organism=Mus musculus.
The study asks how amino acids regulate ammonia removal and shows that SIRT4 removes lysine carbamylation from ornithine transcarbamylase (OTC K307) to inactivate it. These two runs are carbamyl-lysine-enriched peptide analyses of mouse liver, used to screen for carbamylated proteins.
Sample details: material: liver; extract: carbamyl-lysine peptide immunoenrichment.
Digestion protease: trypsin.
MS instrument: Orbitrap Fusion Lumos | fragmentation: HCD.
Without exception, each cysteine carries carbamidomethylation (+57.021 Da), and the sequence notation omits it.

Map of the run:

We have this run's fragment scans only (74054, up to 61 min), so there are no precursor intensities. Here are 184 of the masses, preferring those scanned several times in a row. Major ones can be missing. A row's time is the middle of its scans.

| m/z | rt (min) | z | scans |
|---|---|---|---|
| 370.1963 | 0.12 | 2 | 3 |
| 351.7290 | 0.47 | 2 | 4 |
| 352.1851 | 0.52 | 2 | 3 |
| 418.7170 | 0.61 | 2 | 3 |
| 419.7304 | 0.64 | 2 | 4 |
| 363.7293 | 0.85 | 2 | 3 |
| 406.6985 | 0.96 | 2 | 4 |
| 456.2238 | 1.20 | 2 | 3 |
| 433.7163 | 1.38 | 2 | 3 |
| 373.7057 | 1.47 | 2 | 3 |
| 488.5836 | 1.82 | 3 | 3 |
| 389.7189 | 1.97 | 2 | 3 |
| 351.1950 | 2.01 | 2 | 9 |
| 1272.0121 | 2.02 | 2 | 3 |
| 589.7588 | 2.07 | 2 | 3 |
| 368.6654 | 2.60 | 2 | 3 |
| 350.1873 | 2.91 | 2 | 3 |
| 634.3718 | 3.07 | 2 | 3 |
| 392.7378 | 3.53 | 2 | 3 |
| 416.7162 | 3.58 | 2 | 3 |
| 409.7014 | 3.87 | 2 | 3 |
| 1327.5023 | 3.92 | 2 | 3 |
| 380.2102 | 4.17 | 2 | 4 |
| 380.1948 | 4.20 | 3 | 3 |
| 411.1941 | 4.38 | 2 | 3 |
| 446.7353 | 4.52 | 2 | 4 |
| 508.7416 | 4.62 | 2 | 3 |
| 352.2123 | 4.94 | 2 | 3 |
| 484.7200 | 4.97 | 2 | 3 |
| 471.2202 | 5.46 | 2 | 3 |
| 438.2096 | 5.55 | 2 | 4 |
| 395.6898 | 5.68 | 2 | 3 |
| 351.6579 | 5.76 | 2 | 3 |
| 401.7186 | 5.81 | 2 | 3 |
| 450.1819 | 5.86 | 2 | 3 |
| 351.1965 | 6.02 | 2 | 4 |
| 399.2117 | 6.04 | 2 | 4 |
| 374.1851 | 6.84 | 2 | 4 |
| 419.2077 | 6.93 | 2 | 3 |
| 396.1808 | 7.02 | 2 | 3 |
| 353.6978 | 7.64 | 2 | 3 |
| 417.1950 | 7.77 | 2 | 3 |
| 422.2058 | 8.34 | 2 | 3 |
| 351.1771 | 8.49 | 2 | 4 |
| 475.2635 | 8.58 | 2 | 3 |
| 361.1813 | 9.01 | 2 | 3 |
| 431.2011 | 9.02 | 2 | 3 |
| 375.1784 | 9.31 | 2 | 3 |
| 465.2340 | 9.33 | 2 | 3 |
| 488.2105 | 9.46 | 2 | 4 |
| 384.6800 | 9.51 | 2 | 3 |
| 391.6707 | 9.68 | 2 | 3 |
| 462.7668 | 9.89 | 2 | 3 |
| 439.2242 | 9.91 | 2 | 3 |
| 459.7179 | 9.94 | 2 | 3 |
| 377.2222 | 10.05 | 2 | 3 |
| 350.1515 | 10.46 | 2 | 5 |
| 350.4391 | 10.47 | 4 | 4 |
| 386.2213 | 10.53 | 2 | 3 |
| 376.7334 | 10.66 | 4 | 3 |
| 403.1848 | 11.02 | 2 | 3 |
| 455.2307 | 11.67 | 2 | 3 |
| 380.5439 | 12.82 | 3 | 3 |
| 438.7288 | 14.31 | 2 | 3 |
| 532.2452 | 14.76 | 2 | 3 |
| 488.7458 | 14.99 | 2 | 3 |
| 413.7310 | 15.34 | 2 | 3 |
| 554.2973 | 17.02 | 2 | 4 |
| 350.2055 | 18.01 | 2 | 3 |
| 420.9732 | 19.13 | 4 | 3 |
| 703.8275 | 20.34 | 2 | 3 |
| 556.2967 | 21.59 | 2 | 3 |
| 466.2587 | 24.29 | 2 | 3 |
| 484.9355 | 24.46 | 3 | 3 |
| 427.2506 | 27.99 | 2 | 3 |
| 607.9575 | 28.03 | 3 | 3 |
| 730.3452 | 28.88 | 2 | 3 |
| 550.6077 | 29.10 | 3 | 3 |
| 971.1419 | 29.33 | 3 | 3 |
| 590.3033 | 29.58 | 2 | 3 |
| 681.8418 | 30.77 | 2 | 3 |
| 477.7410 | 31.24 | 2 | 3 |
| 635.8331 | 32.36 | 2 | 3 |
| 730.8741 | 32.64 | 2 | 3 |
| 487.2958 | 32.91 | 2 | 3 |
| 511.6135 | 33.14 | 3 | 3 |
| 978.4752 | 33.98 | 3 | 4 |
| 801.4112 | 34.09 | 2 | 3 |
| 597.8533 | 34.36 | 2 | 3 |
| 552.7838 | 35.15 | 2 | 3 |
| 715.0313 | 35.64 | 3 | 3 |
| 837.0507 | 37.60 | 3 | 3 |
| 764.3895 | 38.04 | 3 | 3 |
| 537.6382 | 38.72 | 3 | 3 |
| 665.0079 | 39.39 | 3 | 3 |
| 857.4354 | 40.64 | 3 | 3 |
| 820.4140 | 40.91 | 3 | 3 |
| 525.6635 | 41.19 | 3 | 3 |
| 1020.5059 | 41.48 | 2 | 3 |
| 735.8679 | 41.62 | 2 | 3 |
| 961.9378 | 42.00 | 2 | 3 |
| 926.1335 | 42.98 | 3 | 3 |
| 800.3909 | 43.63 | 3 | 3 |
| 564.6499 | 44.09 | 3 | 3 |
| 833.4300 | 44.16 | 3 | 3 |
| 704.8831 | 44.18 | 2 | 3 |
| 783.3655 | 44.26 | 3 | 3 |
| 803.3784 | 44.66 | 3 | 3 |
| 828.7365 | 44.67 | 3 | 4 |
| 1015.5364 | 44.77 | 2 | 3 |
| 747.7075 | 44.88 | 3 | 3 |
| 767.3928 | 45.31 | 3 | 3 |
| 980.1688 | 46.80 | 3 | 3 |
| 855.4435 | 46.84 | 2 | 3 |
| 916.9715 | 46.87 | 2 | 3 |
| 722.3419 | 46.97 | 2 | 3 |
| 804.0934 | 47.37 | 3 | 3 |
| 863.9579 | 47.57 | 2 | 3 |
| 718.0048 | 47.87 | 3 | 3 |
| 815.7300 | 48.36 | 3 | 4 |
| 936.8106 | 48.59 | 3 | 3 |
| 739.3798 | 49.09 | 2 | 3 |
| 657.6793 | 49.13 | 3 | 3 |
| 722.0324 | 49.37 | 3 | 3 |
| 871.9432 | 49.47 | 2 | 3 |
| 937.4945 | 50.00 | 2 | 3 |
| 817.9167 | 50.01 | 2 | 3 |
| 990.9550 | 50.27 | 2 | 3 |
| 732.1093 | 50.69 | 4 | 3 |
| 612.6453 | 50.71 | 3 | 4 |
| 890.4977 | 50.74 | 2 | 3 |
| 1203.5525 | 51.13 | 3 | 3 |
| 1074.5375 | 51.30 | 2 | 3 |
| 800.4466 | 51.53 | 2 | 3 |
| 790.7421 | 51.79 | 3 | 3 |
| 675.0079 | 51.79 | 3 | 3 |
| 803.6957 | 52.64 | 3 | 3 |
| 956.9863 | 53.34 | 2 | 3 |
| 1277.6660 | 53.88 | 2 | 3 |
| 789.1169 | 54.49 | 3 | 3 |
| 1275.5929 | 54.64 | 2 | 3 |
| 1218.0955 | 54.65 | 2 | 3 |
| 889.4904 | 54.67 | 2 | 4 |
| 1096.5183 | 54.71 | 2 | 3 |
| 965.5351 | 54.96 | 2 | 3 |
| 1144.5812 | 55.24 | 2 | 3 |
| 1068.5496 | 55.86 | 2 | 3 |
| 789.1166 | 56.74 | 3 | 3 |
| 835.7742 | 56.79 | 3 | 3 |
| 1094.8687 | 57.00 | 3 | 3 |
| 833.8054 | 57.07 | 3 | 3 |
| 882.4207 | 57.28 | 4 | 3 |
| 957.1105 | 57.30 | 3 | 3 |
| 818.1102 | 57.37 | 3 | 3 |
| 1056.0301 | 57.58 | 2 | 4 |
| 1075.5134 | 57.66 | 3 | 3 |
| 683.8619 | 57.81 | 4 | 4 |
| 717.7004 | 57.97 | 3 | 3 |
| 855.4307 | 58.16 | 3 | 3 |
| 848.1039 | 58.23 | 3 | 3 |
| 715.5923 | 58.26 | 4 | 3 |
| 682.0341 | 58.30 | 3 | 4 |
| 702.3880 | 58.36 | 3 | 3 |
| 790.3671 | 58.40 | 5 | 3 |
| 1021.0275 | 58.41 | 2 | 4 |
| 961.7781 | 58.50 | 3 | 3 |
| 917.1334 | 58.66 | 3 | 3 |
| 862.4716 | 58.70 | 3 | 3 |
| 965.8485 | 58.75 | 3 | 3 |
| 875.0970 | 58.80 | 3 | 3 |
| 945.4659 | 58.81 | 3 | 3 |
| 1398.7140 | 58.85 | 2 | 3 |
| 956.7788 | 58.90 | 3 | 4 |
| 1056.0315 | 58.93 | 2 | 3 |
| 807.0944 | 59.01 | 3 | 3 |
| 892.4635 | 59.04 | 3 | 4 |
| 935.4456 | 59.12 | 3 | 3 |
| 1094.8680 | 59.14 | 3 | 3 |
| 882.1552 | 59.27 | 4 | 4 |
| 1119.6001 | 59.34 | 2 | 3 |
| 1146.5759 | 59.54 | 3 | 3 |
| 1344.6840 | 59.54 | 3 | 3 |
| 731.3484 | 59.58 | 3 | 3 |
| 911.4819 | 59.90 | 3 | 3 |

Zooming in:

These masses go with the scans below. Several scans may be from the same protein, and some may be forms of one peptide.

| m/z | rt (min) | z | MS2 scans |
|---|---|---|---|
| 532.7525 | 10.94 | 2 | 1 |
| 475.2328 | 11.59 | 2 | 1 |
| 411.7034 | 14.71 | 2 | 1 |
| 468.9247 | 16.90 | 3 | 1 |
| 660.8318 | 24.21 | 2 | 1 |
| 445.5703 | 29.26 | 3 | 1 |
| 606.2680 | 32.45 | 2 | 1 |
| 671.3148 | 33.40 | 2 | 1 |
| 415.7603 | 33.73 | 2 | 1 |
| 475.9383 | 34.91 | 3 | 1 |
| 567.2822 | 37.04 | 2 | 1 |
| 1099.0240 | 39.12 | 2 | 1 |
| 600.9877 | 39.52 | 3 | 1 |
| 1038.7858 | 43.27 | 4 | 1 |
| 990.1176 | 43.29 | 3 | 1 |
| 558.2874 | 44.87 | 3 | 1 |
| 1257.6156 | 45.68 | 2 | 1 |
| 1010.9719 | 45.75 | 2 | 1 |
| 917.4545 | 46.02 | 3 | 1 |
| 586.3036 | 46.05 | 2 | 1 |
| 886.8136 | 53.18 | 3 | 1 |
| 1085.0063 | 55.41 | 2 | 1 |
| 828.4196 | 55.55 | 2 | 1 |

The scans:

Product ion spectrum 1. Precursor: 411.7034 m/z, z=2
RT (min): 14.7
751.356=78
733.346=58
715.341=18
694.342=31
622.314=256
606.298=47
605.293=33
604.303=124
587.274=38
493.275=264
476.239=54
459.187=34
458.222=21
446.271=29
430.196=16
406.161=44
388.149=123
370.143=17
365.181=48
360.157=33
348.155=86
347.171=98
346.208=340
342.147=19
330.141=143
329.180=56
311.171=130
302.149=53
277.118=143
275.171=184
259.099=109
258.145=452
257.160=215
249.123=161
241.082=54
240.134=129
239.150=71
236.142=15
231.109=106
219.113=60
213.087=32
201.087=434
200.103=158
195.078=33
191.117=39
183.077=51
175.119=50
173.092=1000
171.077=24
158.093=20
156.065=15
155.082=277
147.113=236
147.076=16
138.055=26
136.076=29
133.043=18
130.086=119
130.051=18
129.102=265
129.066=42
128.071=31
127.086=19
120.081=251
Ions assigned:
173.09	a2
258.15	y2-NH3
201.09	b2
346.21	y3
129.10	y1-H2O
493.28	y4
622.31	y5
120.08	Imm-F
147.11	y1
257.16	y2-H2O
275.17	y2
249.12	EF-CO internal
200.10	AQ internal
277.12	EF internal
604.30	y5-H2O
388.15	EEF-H2O internal
130.09	y1-NH3
347.17	FAQ internal
348.16	EFA internal
751.36	y6
219.11	FA internal
733.35	y6-H2O
329.18	y3-NH3
183.08	b2-H2O
406.16	EEF internal
191.12	FA-CO internal
459.19	b4-H2O
605.29	y5-NH3
Call: AEEFAQK, high
Protein: Trans-1,2-dihydrobenzene-1,2-diol dehydrogenase (Dhdh, Q9DBB8)

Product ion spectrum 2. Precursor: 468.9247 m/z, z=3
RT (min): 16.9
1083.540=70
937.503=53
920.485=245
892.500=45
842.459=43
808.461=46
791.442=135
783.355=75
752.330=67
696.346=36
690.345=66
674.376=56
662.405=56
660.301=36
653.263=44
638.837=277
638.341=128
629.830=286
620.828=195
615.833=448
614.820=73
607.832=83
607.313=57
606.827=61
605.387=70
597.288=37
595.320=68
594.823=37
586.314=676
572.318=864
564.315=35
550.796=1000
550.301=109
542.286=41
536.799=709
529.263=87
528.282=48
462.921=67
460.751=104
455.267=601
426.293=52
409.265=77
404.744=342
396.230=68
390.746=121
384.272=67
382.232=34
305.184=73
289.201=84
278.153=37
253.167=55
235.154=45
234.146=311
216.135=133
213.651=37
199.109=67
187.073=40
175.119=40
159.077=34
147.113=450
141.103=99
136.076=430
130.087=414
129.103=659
Ions assigned:
550.80	b9^2
586.31	b10^2
129.10	y1-H2O
147.11	y1
136.08	Imm-Y
130.09	y1-NH3
404.74	b7^2
234.15	y2
629.83	b11^2
920.49	b8-NH3
620.83	b11-H2O^2
216.14	y2-H2O
460.75	b8-NH3^2
409.27	b3-NH3
783.36	y7
305.18	y3
605.39	b5-NH3
396.23	b7-NH3^2
462.92	precursor-H2O^3
662.41	b6-NH3
253.17	b2-NH3
426.29	b3
542.29	b9-NH3^2
187.07	GE internal
597.29	y5
213.65	b3^2
159.08	AS internal
Call: LRRPVGEEYASK, high
Protein: Haloacid dehalogenase-like hydrolase domain-containing protein 3 (Hdhd3, Q9CYW4)

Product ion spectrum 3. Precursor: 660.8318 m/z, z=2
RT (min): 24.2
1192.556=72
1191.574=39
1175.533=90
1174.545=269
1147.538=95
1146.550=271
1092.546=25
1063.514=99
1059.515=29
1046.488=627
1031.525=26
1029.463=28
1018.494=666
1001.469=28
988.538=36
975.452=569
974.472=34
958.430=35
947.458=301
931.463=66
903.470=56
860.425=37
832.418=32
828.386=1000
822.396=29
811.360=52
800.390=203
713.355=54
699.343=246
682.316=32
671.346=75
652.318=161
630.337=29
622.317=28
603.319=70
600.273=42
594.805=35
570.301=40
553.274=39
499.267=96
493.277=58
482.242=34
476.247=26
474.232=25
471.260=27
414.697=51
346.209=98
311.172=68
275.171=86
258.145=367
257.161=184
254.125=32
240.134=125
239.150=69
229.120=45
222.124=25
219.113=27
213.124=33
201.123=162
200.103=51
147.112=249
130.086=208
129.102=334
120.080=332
Against scan 1, the neutral mass is about 498.26 Da heavier. Shared peaks include that scan's y1, y2, y3, y4 and y5. Shifted by that mass: scan 1's b2 to 699.34 (b6 here).
Ions assigned:
828.39	b7
1018.49	a9
1046.49	b9
975.45	b8
258.15	y2-NH3
129.10	y1-H2O
120.08	Imm-F
947.46	a8
1146.55	a10
1174.55	b10
147.11	y1
699.34	b6
130.09	y1-NH3
800.39	a7
257.16	y2-H2O
201.12	a2
652.32	precursor-NH3^2
346.21	y3
499.27	b4
275.17	y2
671.35	a6
603.32	y10^2
493.28	y4
811.36	b7-NH3
414.70	b7^2
200.10	AQ internal
229.12	b2
570.30	b5
553.27	b5-NH3
958.43	b8-NH3
594.81	y10-NH3^2
482.24	b4-NH3
682.32	b6-NH3
822.40	y7
622.32	y5
1029.46	b9-NH3
219.11	FA internal
476.25	y4-NH3
1092.55	y9
Call: DLNRAEEFAQK, high
Protein: Trans-1,2-dihydrobenzene-1,2-diol dehydrogenase (Dhdh, Q9DBB8)

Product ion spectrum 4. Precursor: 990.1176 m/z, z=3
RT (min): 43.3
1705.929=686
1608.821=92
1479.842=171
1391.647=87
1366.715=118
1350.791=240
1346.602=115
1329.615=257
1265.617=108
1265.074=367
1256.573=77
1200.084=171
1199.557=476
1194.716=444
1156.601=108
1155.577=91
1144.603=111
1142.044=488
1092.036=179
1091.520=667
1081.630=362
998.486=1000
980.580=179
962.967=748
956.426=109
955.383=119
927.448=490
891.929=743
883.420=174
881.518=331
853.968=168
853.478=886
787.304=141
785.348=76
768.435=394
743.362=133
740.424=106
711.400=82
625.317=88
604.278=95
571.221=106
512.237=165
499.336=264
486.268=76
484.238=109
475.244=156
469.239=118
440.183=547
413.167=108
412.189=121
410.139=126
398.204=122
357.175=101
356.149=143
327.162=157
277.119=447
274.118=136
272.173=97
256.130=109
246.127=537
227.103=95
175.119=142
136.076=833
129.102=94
Ions assigned:
998.49	y18^2
136.08	Imm-Y
962.97	y17^2
891.93	y15^2
1091.52	y19^2
440.18	b3
927.45	y16^2
1142.04	y20^2
1199.56	y21^2
277.12	b2
1265.07	y22^2
1329.62	y11
883.42	y15-NH3^2
475.24	y3
175.12	y1
787.30	b6
743.36	y12^2
410.14	YMD internal
412.19	a3
1346.60	y23^2
571.22	b4
604.28	y4
1256.57	y22-NH3^2
Call: [Acetyl]-AYYMDTWAAAPAERPANNSLEEHYR, high
Protein: a variant or close relative of Protein mono-ADP-ribosyltransferase PARP9 (Parp9, Q8CAS9)

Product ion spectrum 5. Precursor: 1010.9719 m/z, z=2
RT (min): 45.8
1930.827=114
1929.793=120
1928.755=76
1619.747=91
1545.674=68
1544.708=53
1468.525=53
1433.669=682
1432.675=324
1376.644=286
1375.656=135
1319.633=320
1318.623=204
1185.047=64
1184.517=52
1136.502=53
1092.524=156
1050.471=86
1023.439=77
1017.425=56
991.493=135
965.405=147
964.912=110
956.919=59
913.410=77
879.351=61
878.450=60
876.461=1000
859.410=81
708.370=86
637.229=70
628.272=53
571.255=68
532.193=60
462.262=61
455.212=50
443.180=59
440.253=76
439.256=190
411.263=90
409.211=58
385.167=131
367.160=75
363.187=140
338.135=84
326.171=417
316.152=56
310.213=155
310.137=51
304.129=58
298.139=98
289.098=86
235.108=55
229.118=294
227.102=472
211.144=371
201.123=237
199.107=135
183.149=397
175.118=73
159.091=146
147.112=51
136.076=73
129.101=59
Ions assigned:
876.46	y8
1432.68	y14
1319.63	y12 iso1
229.12	b2
201.12	a2
1318.62	y12
1092.52	y10
159.09	Imm-W
1375.66	y13
991.49	y9
385.17	b4-H2O
298.14	b3-H2O
708.37	y6
175.12	y1
571.26	b5-H2O
443.18	PETD internal
316.15	b3
628.27	b6-H2O
Call: DLSSWGGPETDPASTMTLR, high
Protein: Protein mono-ADP-ribosyltransferase PARP9 (Parp9, Q8CAS9)

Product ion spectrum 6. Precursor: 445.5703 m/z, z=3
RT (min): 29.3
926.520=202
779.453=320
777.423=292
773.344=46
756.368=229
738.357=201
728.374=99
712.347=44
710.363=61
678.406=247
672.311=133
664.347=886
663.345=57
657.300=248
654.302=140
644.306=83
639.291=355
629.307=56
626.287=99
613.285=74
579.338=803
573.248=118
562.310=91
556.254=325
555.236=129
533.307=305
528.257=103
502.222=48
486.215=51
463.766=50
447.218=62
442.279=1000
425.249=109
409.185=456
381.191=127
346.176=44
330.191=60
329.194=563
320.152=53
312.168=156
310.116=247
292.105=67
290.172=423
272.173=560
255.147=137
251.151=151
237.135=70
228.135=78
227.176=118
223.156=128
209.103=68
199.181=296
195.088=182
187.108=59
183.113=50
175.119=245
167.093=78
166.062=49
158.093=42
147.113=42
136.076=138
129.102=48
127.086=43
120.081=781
Ions assigned:
442.28	y4
579.34	y5
120.08	Imm-F
329.19	y3
272.17	y2
409.19	b4
290.17	y5^2
639.29	b6-H2O
556.25	b5
779.45	y7
657.30	b6
310.12	b3
678.41	y6
175.12	y1
756.37	b7
926.52	y8
738.36	b7-H2O
195.09	b2
312.17	y3-NH3
251.15	HL internal
255.15	y2-NH3
223.16	HL-CO internal
381.19	a4
425.25	y4-NH3
528.26	a5
728.37	a7
562.31	y5-NH3
167.09	a2
237.14	VH internal
292.11	b3-H2O
447.22	b8^2
629.31	a6
320.15	b6-H2O^2
463.77	y8^2
158.09	y1-NH3
Call: HGDVFTVHLGPR, high
Protein: Cytochrome P450 2B9 (Cyp2b9, P12790)

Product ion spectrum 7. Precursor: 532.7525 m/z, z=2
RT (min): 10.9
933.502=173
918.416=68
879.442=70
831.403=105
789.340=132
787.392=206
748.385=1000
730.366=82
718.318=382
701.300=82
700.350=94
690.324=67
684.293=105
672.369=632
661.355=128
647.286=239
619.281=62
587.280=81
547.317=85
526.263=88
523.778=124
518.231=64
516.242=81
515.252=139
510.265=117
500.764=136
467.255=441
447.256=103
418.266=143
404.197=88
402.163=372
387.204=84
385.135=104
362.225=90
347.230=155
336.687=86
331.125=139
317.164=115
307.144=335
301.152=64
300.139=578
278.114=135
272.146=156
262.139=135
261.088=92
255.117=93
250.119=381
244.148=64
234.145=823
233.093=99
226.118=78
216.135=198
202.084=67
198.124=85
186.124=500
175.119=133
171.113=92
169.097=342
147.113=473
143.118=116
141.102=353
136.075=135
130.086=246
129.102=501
Ions assigned: -
Call: unknown

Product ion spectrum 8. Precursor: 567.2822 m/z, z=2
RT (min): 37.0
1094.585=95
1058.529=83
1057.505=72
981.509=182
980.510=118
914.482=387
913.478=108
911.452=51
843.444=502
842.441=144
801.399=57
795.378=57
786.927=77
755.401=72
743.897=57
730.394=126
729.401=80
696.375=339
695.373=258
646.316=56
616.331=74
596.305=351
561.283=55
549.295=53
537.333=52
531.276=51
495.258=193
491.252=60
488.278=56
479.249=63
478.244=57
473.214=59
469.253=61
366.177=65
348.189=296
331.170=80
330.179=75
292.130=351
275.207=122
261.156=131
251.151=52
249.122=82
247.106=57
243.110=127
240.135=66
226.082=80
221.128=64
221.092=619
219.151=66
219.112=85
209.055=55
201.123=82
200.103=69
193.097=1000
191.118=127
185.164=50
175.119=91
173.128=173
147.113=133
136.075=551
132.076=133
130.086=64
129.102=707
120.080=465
Ions assigned:
193.10	a2
129.10	y1-H2O
221.09	b2
136.08	Imm-Y
120.08	Imm-F
292.13	b3
596.31	y5
348.19	y3
695.37	y6
495.26	y4
173.13	VT-CO internal
842.44	y7
147.11	y1
261.16	y2
191.12	AF-CO internal
913.48	y8
219.11	AF internal
1058.53	y9-H2O
249.12	TF internal
201.12	VT internal
330.18	y3-H2O
221.13	TF-CO internal
130.09	y1-NH3
Call: GYAFVTFSNK, fairly high
Protein: APOBEC1 complementation factor (A1cf, Q5YD48)

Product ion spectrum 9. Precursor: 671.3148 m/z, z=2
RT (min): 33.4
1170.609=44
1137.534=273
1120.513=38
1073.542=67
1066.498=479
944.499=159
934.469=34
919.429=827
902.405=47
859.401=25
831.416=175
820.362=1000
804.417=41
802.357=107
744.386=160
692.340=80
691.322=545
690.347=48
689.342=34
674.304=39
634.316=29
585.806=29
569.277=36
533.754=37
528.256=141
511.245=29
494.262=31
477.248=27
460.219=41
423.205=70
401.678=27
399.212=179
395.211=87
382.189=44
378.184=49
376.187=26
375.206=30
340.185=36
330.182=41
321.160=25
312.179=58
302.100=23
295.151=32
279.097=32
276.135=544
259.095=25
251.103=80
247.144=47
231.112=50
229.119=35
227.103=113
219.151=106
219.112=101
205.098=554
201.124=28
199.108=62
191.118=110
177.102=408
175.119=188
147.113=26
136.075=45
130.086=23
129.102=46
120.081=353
Ions assigned:
820.36	y6
919.43	y7
205.10	b2
691.32	y5
276.14	b3
1066.50	y8
177.10	a2
120.08	Imm-F
1137.53	y9
175.12	y1
399.21	y3
528.26	y4
191.12	FA-CO internal
802.36	y6-H2O
219.15	FV-CO internal
219.11	FA internal
395.21	a4
423.21	b4
312.18	y2
247.14	FV internal
902.41	y7-NH3
136.08	Imm-Y
382.19	y3-NH3
460.22	y7^2
1120.51	y9-NH3
533.75	y8^2
569.28	y9^2
229.12	VE internal
295.15	y2-NH3
201.12	VE-CO internal
401.68	y6-H2O^2
376.19	FVE internal
Call: GFAFVEYESHR, high
Protein: APOBEC1 complementation factor (A1cf, Q5YD48) (or a close relative)

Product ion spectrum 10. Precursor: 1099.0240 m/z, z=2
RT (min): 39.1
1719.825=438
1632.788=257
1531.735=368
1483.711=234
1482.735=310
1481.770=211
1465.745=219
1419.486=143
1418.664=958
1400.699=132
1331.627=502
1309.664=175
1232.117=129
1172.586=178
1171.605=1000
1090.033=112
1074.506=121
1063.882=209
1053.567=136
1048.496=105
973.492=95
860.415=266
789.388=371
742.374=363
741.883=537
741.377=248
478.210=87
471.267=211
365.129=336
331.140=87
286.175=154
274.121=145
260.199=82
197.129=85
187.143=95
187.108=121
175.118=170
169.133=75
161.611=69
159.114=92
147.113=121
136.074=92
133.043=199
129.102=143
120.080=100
Ions assigned:
1171.61	y12
1418.66	y14
1331.63	y13
1719.83	y17
789.39	y8
1531.74	y15
365.13	b3
860.42	y9
1632.79	y16
471.27	y4
133.04	Imm-C(cam)
175.12	y1
286.18	TLA internal
274.12	CI internal
1090.03	precursor-H2O^2
120.08	Imm-F
973.49	y10
331.14	GCI internal
478.21	b4
Call: FGCISTLSCPTLAGSSSPAQR, high
Protein: Protein mono-ADP-ribosyltransferase PARP9 (Parp9, Q8CAS9)

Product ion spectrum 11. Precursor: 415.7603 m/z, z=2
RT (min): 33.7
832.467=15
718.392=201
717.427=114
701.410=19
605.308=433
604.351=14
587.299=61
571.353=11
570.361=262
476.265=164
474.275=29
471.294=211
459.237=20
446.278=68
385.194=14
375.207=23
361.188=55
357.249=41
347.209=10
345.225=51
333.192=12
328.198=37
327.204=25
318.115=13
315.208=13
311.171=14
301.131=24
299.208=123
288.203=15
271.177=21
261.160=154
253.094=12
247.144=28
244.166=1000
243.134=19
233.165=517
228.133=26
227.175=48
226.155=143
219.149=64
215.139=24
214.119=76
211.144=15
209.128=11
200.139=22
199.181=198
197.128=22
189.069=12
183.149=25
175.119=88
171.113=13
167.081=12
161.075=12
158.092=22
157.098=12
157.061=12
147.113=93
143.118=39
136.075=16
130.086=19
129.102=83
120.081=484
Ions assigned:
244.17	y2
233.17	a2
120.08	Imm-F
570.36	y6
471.29	y5
261.16	b2
226.16	y2-H2O
717.43	y7
147.11	y1
129.10	y1-H2O
214.12	VGG internal
446.28	a5
219.15	FV-CO internal
361.19	FVGG internal
357.25	y3
143.12	GI-CO internal
474.28	b5
247.14	FV internal
228.13	GGI internal
327.20	VGGI internal
183.15	IP-CO internal
130.09	y1-NH3
211.14	IP internal
171.11	GI internal
157.10	VG internal
Call: LFVGGIPK, high
Protein: APOBEC1 complementation factor (A1cf, Q5YD48)
Probable second peptide in the scan: LLEMGLR/2 at m/z 416.24, with y1 175.12, b2 227.18, y2 288.20, y3 345.23, y4 476.27, y5 605.31, y6 718.39

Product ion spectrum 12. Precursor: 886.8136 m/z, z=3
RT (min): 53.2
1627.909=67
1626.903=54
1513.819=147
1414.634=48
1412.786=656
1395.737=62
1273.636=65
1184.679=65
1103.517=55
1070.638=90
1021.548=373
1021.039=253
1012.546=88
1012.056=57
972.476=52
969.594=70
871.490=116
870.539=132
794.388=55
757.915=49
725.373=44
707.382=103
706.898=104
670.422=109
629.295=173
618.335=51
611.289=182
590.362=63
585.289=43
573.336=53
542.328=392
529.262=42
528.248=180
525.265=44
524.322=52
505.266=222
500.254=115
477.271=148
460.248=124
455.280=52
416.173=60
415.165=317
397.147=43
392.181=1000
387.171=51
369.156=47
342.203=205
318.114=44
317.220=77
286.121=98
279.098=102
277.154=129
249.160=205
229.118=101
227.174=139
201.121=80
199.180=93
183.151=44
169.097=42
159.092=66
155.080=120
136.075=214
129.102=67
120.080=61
Ions assigned:
392.18	b3
1412.79	y13
542.33	y5
1021.55	y19^2 iso1
415.17	PGME internal
1021.04	y19^2
505.27	b4
136.08	Imm-Y
249.16	a2
342.20	DLL internal
528.25	PGMEL internal
629.30	PGMELT internal
477.27	a4
1513.82	y14
227.17	LL internal
870.54	y8
277.15	b2
155.08	PG internal
670.42	y6
706.90	y13^2
279.10	YD internal
229.12	DL internal
286.12	PGM internal
199.18	LL-CO internal
1070.64	y10
1012.55	y19-NH3^2
201.12	TV internal
317.22	y3
969.59	y9
1627.91	y15 iso1
129.10	y1-H2O
1184.68	y11
1012.06	y19-H2O^2
1626.90	y15
Call: LYDLLPGMELTPMNTVSLKPQGIK, high
Protein: APOBEC1 complementation factor (A1cf, Q5YD48)

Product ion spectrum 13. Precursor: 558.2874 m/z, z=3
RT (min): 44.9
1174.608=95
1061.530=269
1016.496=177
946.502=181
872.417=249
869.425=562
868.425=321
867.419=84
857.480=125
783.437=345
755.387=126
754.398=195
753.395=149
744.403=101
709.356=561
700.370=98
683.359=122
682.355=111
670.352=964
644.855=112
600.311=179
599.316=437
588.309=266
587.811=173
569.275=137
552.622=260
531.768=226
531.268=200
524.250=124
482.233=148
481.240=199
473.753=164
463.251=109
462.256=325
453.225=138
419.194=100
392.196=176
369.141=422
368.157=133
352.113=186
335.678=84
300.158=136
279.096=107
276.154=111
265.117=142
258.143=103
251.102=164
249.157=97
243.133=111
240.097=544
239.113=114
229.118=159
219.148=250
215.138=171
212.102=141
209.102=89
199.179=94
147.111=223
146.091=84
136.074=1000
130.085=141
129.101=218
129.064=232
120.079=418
Ions assigned:
136.07	Imm-Y
670.35	y6
709.36	b6-H2O
240.10	b2-NH3
599.32	y5
369.14	b3-NH3
783.44	y7
462.26	y4
1061.53	y9
552.62	precursor-NH3^3
872.42	b7-H2O
531.77	y9^2 iso1
147.11	y1
129.10	y1-H2O
531.27	y9^2
481.24	b4-H2O
946.50	y8
587.81	y10^2
215.14	EL-CO internal
251.10	DY-CO internal
473.75	y8^2
229.12	LD internal
130.09	y1-NH3
300.16	y5^2
368.16	b3-H2O
239.11	b2-H2O
276.15	y2
243.13	EL internal
279.10	DY internal
258.14	y2-H2O
1174.61	y10
209.10	AH internal
335.68	y6^2
Call: QQELLDYIAHSVEK, high
Protein: Cytochrome P450 2B9 (Cyp2b9, P12790)

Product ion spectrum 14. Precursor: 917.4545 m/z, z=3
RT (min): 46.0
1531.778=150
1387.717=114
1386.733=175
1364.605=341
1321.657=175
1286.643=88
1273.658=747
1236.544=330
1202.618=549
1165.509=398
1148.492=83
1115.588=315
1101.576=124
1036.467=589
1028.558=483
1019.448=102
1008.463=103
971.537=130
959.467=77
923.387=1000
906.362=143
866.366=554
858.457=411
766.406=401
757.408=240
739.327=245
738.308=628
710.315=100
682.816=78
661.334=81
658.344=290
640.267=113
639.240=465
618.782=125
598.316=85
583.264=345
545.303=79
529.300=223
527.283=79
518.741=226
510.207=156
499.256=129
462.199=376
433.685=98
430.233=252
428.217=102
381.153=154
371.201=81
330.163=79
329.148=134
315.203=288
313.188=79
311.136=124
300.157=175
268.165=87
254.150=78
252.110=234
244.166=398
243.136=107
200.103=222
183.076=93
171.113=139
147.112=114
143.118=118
Ions assigned:
923.39	b8
1273.66	y13
738.31	b6
1036.47	b9
866.37	b7
1202.62	y12
1028.56	y10
639.24	b5
858.46	y8
1165.51	b10
244.17	y2
462.20	b8^2
583.26	b10^2
1364.61	b12
1236.54	b11
1115.59	y11
658.34	y6
315.20	y3
430.23	y4
757.41	y7
252.11	b2
518.74	b9^2
529.30	y5
200.10	AQ internal
1386.73	y14
300.16	GLE internal
381.15	b3
906.36	b8-NH3
171.11	GL internal
329.15	EAQ internal
971.54	y9
618.78	b11^2
311.14	EAQ-H2O internal
143.12	GL-CO internal
147.11	y1
243.14	LE internal
428.22	QGLE internal
1019.45	b9-NH3
710.32	a6
433.69	b7^2
1148.49	b10-NH3
313.19	AQI internal
682.82	b12^2
Call: NHEEEVQGLEAQIASSGLTVEVDAPK, high
Protein: Keratin, type I cytoskeletal 18 (Krt18, P05784) (or a close relative)

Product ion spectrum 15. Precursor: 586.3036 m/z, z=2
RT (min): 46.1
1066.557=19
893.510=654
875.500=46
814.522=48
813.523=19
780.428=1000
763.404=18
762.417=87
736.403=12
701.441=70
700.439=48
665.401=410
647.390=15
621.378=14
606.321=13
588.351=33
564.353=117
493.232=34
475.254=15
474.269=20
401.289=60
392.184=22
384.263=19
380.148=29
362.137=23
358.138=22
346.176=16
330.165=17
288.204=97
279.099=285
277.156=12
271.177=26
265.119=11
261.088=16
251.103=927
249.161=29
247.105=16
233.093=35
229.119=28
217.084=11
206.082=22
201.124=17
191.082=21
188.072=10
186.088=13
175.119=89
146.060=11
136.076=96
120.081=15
Ions assigned:
780.43	y6
251.10	a2
893.51	y7
665.40	y5
279.10	b2
564.35	y4
288.20	y2
136.08	Imm-Y
175.12	y1
762.42	y6-H2O
401.29	y3
875.50	y7-H2O
493.23	YIDT internal
249.16	YI-CO internal
380.15	DTY internal
229.12	ID internal
271.18	y2-NH3
362.14	DTY-H2O internal
392.18	b3
384.26	y3-NH3
763.40	y6-NH3
201.12	ID-CO internal
330.17	IDT internal
261.09	b2-H2O
647.39	y5-H2O
277.16	YI internal
217.08	DT internal
265.12	TY internal
Call: DYIDTYLLR, high
Protein: Cytochrome P450 2B9 (Cyp2b9, P12790)

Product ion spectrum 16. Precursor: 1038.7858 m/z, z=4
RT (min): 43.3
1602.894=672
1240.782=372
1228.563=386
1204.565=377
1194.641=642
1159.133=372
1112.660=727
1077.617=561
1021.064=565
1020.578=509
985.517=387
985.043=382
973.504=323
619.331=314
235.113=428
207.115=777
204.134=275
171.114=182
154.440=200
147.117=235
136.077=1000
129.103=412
Ions assigned:
136.08	Imm-Y
207.12	a2
1112.66	y11
1602.89	y15
1020.58	y19^2
129.10	y1-H2O
985.04	y18^2
619.33	y6
204.13	y2
171.11	VA internal
Call: AYGSYEELAKDPNVEVAYIATQHPQHKPAVLLCLAAGK, low
Protein: Trans-1,2-dihydrobenzene-1,2-diol dehydrogenase (Dhdh, Q9DBB8), if the peptide is right

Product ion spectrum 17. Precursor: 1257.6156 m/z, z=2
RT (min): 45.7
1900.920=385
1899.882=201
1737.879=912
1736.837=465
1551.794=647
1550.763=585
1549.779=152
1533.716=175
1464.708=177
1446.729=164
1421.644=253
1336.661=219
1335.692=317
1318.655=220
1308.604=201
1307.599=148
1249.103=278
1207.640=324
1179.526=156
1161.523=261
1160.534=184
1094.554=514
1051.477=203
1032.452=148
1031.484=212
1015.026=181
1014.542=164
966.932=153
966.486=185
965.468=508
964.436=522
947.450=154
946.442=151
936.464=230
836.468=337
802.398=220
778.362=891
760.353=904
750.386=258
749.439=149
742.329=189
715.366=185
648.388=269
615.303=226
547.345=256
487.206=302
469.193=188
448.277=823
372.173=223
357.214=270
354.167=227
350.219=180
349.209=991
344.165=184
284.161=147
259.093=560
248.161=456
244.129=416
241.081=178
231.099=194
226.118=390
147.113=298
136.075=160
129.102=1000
Ions assigned:
129.10	y1-H2O
349.21	y3
760.35	b6-H2O
778.36	b6
448.28	y4
1550.76	y14
259.09	b2
964.44	b7
1094.55	y10
1736.84	y15
248.16	y2
244.13	DK internal
836.47	y8
1207.64	y11
1335.69	y12
487.21	b4
147.11	y1
1249.10	precursor-NH3^2
357.21	LDK internal
648.39	y6
1161.52	b9-H2O
547.35	y5
354.17	b3-H2O
615.30	b5
372.17	b3
1318.66	y12-NH3
1051.48	b8
1308.60	b10 iso1
231.10	a2
469.19	b4-H2O
241.08	b2-H2O
1446.73	y13-NH3
136.08	Imm-Y
1179.53	b9
947.45	b7-H2O iso1
946.44	b7-H2O
749.44	y7
1307.60	b10
Call: EELDKYWSQQIEESTTVVTTK, high
Protein: Keratin, type I cytoskeletal 18 (Krt18, P05784) (or a close relative)

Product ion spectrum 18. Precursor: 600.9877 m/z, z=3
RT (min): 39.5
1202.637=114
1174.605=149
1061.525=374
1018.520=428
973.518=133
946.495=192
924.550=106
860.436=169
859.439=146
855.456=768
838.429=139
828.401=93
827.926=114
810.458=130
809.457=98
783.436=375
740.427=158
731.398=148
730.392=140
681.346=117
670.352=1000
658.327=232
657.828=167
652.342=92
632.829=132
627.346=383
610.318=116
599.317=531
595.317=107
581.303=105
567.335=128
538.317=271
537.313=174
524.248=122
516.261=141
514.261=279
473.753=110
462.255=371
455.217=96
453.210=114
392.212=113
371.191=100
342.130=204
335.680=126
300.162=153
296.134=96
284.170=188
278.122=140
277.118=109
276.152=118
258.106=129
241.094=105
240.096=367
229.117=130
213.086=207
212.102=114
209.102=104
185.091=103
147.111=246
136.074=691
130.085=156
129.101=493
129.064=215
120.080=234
Against scan 13, the neutral mass is about 128.10 Da heavier. Recurring here: scan 13's y5^2, y6, y6^2, y7, y8, y8^2, y9 and y10.
Ions assigned:
670.35	y6
855.46	b7
136.07	Imm-Y
599.32	y5
129.10	y1-H2O
1018.52	b8
627.35	b5
783.44	y7
1061.53	y9
462.26	y4
514.26	b4
147.11	y1
120.08	b2-H2O^2
946.50	y8
740.43	b6
130.09	y1-NH3
300.16	y5^2
1174.61	y10
278.12	AHS-H2O internal
838.43	b7-NH3
229.12	LD internal
335.68	y6^2
276.15	y2
610.32	b5-NH3
827.93	b14^2
1202.64	b10
453.21	HSVE internal
473.75	y8^2
595.32	precursor-NH3^3
581.30	y5-H2O
209.10	AH internal
296.13	AHS internal
652.34	y6-H2O
Call: KQQELLDYIAHSVEK, high
Protein: Cytochrome P450 2B9 (Cyp2b9, P12790)
Probable second peptide in the scan: EQLDPDELETITMHK/3 at m/z 600.29, with b2 258.11, y2 284.17, b3 371.19, y4 516.26, y6 730.39, y7 859.44

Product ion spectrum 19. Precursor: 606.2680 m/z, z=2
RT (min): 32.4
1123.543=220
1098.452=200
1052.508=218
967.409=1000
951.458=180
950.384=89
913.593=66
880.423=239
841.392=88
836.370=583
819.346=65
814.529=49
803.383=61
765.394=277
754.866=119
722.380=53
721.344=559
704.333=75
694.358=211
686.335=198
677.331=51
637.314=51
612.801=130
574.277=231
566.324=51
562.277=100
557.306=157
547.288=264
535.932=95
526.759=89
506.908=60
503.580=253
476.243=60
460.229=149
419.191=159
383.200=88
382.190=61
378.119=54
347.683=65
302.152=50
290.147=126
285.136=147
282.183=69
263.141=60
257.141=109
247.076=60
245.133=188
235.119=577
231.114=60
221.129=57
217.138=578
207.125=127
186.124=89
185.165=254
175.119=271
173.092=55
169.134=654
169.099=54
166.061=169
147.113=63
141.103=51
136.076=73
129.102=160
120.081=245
Ions assigned:
967.41	y8
836.37	y7
217.14	a2
721.34	y6
175.12	y1
120.08	Imm-F
574.28	y5
1098.45	y9
245.13	b2
460.23	y4
950.38	y8-NH3
819.35	y7-NH3
378.12	MMD internal
Call: LMMDFNGNNR, high
Protein: APOBEC1 complementation factor (A1cf, Q5YD48)
Probable second peptide in the scan: VIPHFTATADAFKEDR/3 at m/z 606.64, with y2 290.15, y3 419.19, y4 547.29, y5 694.36, y6 765.39, y7 880.42, y8 951.46, y9 1052.51, y10 1123.54

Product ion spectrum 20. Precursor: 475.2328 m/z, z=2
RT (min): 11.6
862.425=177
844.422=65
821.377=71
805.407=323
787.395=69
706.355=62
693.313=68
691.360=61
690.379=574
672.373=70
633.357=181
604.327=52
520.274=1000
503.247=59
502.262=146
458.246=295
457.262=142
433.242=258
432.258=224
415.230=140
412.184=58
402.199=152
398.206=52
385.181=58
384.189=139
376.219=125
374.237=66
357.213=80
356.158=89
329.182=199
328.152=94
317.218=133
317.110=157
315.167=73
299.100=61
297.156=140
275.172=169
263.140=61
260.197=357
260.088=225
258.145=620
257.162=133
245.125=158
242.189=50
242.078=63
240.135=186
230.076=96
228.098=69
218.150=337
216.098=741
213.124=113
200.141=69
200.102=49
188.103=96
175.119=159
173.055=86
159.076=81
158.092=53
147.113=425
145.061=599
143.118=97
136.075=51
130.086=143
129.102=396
Ions assigned:
520.27	y5
258.15	y2-NH3
145.06	b2
690.38	y7
147.11	y1
129.10	y1-H2O
805.41	y8
433.24	y4
260.09	b3
633.36	y6
862.43	y9
275.17	y2
317.11	b4
502.26	y5-H2O
130.09	y1-NH3
415.23	y4-H2O
257.16	y2-H2O
376.22	y3
230.08	GDG internal
173.06	GD internal
159.08	GT internal
315.17	GLSG internal
672.37	y7-H2O
787.40	y8-H2O
844.42	y9-H2O
242.08	b3-H2O
299.10	b4-H2O
503.25	y5-NH3
412.18	b5-H2O
Call: SGDGLSGTQK, high
Protein: APOBEC1 complementation factor (A1cf, Q5YD48)

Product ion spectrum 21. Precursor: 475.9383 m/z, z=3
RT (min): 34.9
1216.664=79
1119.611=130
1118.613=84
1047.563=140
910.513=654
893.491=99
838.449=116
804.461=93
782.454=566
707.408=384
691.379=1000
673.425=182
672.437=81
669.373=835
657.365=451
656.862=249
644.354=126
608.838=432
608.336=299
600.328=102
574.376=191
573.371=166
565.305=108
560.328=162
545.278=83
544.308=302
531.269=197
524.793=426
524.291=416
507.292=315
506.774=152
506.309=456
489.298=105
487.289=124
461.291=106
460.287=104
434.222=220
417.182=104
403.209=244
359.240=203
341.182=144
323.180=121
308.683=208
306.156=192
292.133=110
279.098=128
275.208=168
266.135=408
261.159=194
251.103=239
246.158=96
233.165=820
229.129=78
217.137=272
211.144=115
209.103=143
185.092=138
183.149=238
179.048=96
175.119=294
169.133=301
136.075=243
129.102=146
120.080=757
Ions assigned:
669.37	y5
120.08	Imm-F
910.51	y7
782.45	y6
506.31	y4
608.84	y10^2 iso1
524.79	y8^2 iso1
524.29	y8^2
608.34	y10^2
175.12	y1
656.86	y11^2
403.21	PPAH internal
136.08	Imm-Y
183.15	a2
359.24	y3
531.27	PPAHQ internal
306.16	PAH internal
1047.56	y8
644.35	b6
211.14	b2
893.49	y7-NH3
246.16	y2
1118.61	y9
229.13	y2-NH3
Call: IPPAHQIYFLAR, high
Protein: Cytochrome P450 2B9 (Cyp2b9, P12790)

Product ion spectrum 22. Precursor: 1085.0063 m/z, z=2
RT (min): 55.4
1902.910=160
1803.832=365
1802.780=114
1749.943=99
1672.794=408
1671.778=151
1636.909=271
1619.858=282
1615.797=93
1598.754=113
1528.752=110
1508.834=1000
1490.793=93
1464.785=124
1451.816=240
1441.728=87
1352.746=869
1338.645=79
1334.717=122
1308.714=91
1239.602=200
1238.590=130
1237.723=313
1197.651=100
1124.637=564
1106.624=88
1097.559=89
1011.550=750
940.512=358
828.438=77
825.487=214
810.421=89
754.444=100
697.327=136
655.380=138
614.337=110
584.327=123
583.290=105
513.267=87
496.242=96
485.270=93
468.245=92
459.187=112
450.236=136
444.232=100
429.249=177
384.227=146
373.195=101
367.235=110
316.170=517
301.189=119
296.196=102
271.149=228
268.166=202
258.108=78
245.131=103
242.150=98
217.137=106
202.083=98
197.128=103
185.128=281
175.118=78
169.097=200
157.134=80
Ions assigned:
697.33	y6
450.24	y4-H2O
1238.59	y11
459.19	b4
202.08	b2
468.25	y4
Call: NSEQIMEVGEELINDYASK, fairly high
Protein: ER membrane protein complex subunit 2 (Emc2, Q9CRD2)

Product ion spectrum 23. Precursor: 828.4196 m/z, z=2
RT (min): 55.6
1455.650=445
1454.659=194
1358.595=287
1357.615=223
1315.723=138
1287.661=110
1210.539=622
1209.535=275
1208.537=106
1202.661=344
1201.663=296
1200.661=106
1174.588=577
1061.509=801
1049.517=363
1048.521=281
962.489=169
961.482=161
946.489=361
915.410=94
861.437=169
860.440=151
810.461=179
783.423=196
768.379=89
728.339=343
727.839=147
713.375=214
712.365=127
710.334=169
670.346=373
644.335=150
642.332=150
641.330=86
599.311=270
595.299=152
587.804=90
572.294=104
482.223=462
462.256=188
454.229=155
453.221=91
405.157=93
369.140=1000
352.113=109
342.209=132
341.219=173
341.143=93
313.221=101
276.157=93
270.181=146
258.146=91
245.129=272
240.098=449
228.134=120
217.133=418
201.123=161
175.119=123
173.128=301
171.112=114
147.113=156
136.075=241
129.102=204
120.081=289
Compared with scan 13, the neutral mass is about 17.02 Da lighter. The peaks in common include scan 13's y4, y5, y6, y7, y8, y9, y10 and y10^2.
Ions assigned:
369.14	b3
1061.51	y9
1174.59	y10
482.22	b4
240.10	b2
670.35	y6
946.49	y8
599.31	y5
136.08	Imm-Y
129.10	y1-H2O
783.42	y7
462.26	y4
710.33	b6
147.11	y1
454.23	a4
595.30	b5
644.34	y11^2
1287.66	y11
352.11	b3-NH3
341.14	a3
276.16	y2
258.15	y2-H2O
587.80	y10^2
Call: [Gln->pyro-Glu]-QQELLDYIAHSVEK, high
Protein: Cytochrome P450 2B9 (Cyp2b9, P12790)

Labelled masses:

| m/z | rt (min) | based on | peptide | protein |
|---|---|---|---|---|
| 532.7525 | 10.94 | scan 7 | no label | - |
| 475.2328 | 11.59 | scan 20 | SGDGLSGTQK | A1cf |
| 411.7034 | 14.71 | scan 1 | AEEFAQK | Dhdh |
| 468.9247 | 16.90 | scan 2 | LRRPVGEEYASK | Hdhd3 |
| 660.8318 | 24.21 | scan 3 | DLNRAEEFAQK | Dhdh |
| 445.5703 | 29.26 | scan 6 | HGDVFTVHLGPR | Cyp2b9 |
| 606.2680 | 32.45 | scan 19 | LMMDFNGNNR | A1cf |
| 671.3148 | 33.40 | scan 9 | GFAFVEYESHR | A1cf (or a close relative) |
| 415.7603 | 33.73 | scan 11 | LFVGGIPK | A1cf |
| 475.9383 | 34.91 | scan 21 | IPPAHQIYFLAR | Cyp2b9 |
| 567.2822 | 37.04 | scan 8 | GYAFVTFSNK | A1cf |
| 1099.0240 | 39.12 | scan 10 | FGCISTLSCPTLAGSSSPAQR | Parp9 |
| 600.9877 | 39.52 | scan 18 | KQQELLDYIAHSVEK | Cyp2b9 |
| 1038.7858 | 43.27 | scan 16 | AYGSYEELAKDPNVEVAYIATQHPQHKPAVLLCLAAGK (uncertain) | Dhdh, if the peptide is right |
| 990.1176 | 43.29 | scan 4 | [Acetyl]-AYYMDTWAAAPAERPANNSLEEHYR | a variant or close relative of Parp9 |
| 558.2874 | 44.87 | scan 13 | QQELLDYIAHSVEK | Cyp2b9 |
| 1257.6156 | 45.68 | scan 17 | EELDKYWSQQIEESTTVVTTK | Krt18 (or a close relative) |
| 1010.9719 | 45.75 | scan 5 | DLSSWGGPETDPASTMTLR | Parp9 |
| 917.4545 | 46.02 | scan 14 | NHEEEVQGLEAQIASSGLTVEVDAPK | Krt18 (or a close relative) |
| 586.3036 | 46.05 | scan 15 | DYIDTYLLR | Cyp2b9 |
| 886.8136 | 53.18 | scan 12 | LYDLLPGMELTPMNTVSLKPQGIK | A1cf |
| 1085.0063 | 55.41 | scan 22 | NSEQIMEVGEELINDYASK | Emc2 |
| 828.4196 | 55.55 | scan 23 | [Gln->pyro-Glu]-QQELLDYIAHSVEK | Cyp2b9 |

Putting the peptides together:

- Scans 1 and 3: 2 peptides of Trans-1,2-dihydrobenzene-1,2-diol dehydrogenase (Dhdh, Q9DBB8). These scans cover residues 38-48 of its 333 residues. Scan 16 may belong here too.
- Scans 4, 5 and 10: 3 peptides of Protein mono-ADP-ribosyltransferase PARP9 (Parp9, Q8CAS9) or of its close relatives.
- Scans 6, 13, 15, 18, 21 and 23: 5 peptides of Cytochrome P450 2B9 (Cyp2b9, P12790). These scans cover residues 62-73, 237-251, 263-271 and 480-491 of its 491 residues.
- Scans 8, 9, 11, 12, 19 and 20: 6 peptides of APOBEC1 complementation factor (A1cf, Q5YD48). These scans cover residues 7-16, 87-106, 138-145, 180-190 and 422-445 of its 595 residues. 1 of the peptides could also come from a close relative.
- Scans 14 and 17: 2 peptides of Keratin, type I cytoskeletal 18 (Krt18, P05784). These scans cover residues 209-234 and 258-278 of its 423 residues.